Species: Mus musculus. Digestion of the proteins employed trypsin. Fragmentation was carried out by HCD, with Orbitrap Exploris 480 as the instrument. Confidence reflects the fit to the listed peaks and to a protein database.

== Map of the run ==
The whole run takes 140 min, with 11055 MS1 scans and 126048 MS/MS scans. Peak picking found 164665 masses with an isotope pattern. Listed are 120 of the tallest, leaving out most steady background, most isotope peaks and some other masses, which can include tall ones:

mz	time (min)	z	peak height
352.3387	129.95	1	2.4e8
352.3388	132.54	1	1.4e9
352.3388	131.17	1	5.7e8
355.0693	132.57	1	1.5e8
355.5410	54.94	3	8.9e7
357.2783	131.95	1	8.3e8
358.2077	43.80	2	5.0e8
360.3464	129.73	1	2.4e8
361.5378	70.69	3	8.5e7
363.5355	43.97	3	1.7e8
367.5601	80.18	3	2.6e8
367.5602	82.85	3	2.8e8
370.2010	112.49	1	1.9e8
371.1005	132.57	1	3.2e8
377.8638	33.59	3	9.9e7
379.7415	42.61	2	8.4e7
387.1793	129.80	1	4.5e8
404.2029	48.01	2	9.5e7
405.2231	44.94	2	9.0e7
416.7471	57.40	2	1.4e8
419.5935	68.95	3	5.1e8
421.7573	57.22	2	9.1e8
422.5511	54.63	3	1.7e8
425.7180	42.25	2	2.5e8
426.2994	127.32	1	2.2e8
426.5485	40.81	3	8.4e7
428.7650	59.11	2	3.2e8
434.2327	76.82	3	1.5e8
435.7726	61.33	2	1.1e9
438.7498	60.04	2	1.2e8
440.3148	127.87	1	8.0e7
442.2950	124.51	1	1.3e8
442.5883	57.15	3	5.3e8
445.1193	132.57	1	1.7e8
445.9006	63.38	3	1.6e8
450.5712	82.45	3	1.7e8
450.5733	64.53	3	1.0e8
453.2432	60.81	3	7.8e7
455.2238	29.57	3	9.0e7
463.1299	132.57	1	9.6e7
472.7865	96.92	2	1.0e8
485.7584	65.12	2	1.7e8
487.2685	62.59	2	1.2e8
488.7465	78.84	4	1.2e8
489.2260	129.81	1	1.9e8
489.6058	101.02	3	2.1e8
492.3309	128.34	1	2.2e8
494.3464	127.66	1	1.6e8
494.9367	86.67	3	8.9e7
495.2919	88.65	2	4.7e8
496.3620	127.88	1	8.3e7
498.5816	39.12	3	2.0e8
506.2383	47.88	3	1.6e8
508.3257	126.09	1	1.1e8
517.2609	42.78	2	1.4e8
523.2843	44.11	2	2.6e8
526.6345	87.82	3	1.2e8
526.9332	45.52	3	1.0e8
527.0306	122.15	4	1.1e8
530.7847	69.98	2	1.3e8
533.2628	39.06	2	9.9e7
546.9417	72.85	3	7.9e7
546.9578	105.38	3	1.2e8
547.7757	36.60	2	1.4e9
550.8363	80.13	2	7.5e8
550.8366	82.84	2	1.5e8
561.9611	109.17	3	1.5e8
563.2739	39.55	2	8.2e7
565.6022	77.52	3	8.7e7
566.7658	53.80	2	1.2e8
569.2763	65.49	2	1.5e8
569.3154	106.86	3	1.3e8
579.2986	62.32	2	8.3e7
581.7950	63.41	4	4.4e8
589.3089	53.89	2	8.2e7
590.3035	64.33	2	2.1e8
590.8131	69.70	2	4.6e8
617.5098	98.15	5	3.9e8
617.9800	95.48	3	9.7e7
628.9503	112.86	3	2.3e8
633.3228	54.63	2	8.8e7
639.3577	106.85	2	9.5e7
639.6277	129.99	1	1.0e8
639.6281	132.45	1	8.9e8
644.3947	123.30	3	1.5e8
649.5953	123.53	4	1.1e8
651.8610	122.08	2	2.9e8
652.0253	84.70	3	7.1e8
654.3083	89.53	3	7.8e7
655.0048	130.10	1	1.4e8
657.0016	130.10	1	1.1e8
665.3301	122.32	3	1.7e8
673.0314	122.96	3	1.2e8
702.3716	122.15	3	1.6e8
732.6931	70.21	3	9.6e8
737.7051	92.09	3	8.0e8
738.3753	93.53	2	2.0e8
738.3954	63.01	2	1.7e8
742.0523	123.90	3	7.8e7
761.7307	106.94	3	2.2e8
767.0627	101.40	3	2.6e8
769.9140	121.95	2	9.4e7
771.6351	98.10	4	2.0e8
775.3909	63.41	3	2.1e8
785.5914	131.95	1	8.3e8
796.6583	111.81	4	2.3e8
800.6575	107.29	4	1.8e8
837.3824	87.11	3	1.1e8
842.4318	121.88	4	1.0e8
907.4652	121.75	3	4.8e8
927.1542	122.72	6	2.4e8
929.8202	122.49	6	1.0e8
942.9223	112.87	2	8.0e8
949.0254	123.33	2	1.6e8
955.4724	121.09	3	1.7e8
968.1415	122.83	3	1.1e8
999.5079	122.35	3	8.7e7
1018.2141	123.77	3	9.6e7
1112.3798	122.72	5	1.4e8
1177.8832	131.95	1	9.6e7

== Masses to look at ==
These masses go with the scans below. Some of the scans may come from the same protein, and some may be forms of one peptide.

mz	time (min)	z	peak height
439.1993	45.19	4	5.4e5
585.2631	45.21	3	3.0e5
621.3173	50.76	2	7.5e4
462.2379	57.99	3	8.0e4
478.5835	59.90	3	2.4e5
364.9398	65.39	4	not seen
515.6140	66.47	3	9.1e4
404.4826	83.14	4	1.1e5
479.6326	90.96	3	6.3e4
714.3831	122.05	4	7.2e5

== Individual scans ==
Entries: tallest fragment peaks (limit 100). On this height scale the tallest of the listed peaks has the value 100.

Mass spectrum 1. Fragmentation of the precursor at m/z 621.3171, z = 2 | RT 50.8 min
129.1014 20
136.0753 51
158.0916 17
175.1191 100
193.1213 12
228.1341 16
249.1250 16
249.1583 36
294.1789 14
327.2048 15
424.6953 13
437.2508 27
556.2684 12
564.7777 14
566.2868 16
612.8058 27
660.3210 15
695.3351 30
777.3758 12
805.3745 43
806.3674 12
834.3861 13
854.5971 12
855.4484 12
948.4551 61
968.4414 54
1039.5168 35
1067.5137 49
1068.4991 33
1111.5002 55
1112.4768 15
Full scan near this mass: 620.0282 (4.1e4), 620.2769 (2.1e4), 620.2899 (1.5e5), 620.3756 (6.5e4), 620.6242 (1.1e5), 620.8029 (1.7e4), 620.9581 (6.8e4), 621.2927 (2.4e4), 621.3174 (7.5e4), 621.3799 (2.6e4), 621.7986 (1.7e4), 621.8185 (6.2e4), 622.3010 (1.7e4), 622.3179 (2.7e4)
Peptide candidates:
1. IYNREEYVR	very high, 99%
Assignments: Y immonium 136.0753 | y1-17 158.0916 | y1 175.1191 | a2 249.1583 | y3 437.2508 | y8-17^2 556.2684 | y8^2 564.7777 | y4 566.2868 | p-17^2 612.8058 | y5 695.3351 | b6 805.3745 | y7-17 948.4551 | b7 968.4414 | a8 1039.5168 | b8 1067.5137 | y8-17 1111.5002

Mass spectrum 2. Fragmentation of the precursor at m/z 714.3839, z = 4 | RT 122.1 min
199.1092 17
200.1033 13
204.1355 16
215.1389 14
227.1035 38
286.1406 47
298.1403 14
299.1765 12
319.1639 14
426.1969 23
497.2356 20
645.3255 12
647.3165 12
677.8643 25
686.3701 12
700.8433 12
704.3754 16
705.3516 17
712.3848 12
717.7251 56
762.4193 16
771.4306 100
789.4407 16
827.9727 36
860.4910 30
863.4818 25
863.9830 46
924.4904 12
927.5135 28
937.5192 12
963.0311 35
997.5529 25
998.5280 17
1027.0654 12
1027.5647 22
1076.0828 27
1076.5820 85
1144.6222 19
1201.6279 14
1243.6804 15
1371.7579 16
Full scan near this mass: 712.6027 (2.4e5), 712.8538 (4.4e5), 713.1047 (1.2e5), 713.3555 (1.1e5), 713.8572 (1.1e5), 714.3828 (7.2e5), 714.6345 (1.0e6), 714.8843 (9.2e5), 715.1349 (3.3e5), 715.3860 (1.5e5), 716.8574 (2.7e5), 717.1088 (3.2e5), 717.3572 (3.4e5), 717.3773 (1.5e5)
Peptide candidates:
1. GVEITGFPEAQALGLQVFHAGTALKDGK	very high, 99%
Assignments: internal-PE-28 199.1092 | internal-AQ 200.1033 | y2 204.1355 | internal-IT 215.1389 | internal-PE 227.1035 | b3 286.1406 | internal-PEA 298.1403 | y3 319.1639 | internal-PEAQA 497.2356 | y13-17^2 677.8643 | y13^2 686.3701 | b7 704.3754 | y21^3 717.7251 | y15-18^2 762.4193 | y15^2 771.4306 | y8 789.4407 | y16^2 827.9727 | y9 860.4910 | y17^2 863.4818 | y17^2 M+1 863.9830 | y18^2 927.5135 | y19^2 963.0311 | y10 997.5529 | y20^2 1027.5647 | y21^2 1076.0828 | y11 1144.6222 | y12 1243.6804 | y13 1371.7579

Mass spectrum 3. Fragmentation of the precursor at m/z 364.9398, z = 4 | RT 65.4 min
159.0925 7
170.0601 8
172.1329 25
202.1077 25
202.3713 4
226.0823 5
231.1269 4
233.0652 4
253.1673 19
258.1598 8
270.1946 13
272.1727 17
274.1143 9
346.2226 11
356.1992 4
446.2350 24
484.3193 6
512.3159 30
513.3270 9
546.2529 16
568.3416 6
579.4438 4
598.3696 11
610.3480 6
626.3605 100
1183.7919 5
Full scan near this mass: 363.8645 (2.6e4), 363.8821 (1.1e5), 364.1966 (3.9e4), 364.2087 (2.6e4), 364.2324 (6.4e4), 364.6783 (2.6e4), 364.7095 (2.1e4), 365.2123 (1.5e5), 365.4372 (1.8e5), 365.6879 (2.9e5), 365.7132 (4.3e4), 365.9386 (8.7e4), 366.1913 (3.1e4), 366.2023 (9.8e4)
Peptide candidates: no peptide assigned

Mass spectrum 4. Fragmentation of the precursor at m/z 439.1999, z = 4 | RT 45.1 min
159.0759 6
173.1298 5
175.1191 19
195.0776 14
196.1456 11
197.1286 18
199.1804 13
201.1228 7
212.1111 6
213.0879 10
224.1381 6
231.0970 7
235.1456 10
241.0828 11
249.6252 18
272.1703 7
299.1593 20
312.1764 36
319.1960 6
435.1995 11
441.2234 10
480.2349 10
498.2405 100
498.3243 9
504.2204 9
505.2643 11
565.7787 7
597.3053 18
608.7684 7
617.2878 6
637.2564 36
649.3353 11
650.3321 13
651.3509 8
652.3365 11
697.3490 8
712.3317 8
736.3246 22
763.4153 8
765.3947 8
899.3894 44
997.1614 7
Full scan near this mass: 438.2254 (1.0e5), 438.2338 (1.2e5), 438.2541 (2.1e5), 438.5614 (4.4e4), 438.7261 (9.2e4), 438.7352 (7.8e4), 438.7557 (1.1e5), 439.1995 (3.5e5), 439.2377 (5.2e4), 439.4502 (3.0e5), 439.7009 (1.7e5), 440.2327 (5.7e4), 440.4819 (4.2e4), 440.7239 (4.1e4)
Peptide candidates:
1. EEYVRYDSDVGEHR	very high, 99%
Assignments: y1 175.1191 | y3-18^2 212.1111 | a2 231.0970 | b2-18 241.0828 | y4^2 249.6252 | y5^2 299.1593 | y2 312.1764 | internal-RYD 435.1995 | y3 441.2234 | y4-18 480.2349 | y4 498.2405 | y5 597.3053 | y10-17^2 608.7684 | y10^2 617.2878 | y6 712.3317

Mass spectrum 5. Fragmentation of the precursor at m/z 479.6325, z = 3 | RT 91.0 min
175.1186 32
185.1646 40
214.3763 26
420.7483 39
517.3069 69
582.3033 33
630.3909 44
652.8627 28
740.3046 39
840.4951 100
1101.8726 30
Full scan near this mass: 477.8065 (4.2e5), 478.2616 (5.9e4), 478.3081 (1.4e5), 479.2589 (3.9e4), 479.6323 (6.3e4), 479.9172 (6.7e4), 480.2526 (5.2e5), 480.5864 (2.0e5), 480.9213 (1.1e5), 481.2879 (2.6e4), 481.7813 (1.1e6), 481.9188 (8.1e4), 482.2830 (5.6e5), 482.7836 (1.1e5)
Peptide candidates:
1. VLASLLPEKLPTR	low, 60%
Assignments: y1 175.1186 | a2 185.1646 | y7^2 420.7483 | y7 840.4951

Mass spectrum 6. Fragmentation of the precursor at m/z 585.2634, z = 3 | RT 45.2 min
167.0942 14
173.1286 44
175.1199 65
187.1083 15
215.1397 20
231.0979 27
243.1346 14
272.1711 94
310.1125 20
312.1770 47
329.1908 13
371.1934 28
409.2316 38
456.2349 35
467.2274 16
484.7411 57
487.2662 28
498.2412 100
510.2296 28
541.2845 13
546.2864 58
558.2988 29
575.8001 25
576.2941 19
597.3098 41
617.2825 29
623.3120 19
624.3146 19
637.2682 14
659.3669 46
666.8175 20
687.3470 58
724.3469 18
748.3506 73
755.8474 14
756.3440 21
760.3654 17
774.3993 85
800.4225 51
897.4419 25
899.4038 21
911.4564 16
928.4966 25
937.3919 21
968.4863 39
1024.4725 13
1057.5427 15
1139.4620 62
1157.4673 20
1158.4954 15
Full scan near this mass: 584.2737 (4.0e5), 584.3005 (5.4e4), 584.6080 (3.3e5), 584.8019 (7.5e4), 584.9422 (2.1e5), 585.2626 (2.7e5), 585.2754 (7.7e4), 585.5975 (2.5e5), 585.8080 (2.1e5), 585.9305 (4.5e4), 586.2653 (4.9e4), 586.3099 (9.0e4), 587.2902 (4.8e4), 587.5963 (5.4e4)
Same neutral mass as scan 4, at another charge and at about the same time. Recurring here: scan 4's y1, y2, y4, y5 and y10^2.
Peptide candidates:
1. EEYVRYDSDVGEHR	very high, 99%
Assignments: y1 175.1199 | a2 231.0979 | y2 312.1770 | y4 498.2412 | y5 597.3098 | y10^2 617.2825 | y11^2 666.8175 | y12^2 748.3506 | b9-18 1139.4620 | b9 1157.4673
Probably mixed in: IEQIEAGTPGR (2+), giving b2 243.1346 | y3 329.1908 | b3 371.1934 | y6 558.2988 | y8 800.4225

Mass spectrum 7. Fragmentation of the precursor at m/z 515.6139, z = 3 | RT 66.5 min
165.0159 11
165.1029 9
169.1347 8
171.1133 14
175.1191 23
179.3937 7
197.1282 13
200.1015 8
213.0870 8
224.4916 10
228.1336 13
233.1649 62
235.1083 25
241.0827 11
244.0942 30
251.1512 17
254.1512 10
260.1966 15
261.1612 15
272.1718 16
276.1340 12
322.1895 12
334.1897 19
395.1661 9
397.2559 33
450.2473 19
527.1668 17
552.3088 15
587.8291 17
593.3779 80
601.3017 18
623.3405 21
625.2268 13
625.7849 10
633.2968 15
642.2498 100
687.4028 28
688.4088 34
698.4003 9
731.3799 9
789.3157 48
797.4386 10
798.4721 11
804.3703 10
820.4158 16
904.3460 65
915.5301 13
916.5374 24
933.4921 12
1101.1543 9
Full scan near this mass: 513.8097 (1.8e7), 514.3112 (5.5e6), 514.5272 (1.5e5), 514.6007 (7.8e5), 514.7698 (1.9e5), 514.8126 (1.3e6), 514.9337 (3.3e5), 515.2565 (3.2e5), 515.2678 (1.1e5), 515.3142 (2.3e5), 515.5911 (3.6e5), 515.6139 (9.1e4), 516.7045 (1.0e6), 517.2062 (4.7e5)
Peptide candidates:
1. EAVAAGLLDKETATR	high, 90%
Assignments: y3-18^2 165.1029 | y1 175.1191 | y10^2 552.3088 | y11^2 587.8291 | y12^2 623.3405 | y7 820.4158 | y8 933.4921

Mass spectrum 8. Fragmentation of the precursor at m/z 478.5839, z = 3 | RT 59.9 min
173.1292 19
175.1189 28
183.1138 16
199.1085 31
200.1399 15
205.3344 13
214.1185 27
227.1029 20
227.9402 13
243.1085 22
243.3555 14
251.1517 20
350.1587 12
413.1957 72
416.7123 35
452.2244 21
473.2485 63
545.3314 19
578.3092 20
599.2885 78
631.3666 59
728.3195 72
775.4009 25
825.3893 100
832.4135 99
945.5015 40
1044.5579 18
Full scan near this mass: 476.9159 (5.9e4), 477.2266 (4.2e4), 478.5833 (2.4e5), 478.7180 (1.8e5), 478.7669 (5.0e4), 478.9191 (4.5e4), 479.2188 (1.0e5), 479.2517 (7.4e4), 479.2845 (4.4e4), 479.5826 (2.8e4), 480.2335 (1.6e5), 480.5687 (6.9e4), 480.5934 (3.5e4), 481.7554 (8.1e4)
Peptide candidates:
1. FNQVLGDDEKLR	very high, 99%
Assignments: y1 175.1189 | y3-17^2 200.1399 | y7^2 416.7123 | y8^2 473.2485 | y4 545.3314 | y10-17^2 578.3092 | y6 775.4009 | y7 832.4135 | y8 945.5015 | y9 1044.5579

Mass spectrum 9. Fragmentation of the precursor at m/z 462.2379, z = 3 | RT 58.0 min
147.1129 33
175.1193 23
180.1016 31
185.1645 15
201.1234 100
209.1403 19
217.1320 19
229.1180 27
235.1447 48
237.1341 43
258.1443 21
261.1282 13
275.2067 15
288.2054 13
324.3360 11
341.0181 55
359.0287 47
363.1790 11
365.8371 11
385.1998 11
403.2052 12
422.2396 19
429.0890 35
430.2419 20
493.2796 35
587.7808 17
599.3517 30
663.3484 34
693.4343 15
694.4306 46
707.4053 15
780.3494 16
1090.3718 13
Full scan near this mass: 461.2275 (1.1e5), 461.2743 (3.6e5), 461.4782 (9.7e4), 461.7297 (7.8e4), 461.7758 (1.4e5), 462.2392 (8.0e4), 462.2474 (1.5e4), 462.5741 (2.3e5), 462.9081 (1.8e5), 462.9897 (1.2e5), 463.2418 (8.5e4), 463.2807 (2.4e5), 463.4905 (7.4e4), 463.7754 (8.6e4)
Peptide candidates: none found

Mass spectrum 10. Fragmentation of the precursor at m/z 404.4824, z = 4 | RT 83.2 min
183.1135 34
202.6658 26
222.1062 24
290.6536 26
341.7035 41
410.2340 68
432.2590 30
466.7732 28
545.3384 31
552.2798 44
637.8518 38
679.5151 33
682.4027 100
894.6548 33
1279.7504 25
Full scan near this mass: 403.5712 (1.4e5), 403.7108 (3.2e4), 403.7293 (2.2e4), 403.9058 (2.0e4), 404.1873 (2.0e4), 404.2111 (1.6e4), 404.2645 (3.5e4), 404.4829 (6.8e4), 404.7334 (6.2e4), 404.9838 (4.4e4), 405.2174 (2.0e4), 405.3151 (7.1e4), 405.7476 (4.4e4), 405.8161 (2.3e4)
Peptide candidates:
1. QVLDGGIIHHISGLR	high, 90%
Assignments: y6^2 341.7035 | y7^2 410.2340 | y4 432.2590 | y8^2 466.7732 | y5 545.3384 | b6-18 552.2798 | y12^2 637.8518 | y6 682.4027

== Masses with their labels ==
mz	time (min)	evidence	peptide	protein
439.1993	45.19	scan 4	EEYVRYDSDVGEHR	H2-Ab1
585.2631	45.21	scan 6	EEYVRYDSDVGEHR	H2-Ab1
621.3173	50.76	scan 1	IYNREEYVR	H2-Ab1 (or a close relative)
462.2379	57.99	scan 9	unlabelled	-
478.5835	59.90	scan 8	FNQVLGDDEKLR	Pds5a
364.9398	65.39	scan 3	unlabelled	-
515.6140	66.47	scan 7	EAVAAGLLDKETATR	Macf1
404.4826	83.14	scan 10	QVLDGGIIHHISGLR	Macf1
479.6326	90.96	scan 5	VLASLLPEKLPTR (uncertain)	Macf1, if the peptide is right
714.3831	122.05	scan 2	GVEITGFPEAQALGLQVFHAGTALKDGK	Gart

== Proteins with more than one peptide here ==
- Scans 1, 4 and 6: 2 peptides of H-2 class II histocompatibility antigen, A beta chain (H2-Ab1, P14483). These scans cover residues 58-75 of its 265 residues. 1 of the peptides could also come from a close relative.
- Scans 7 and 10: 2 peptides of Microtubule-actin cross-linking factor 1, isoforms 1/2/3/4 (Macf1, Q9QXZ0). These scans cover residues 2376-2390 and 2491-2505 of its 7354 residues. Scan 5 may belong here too.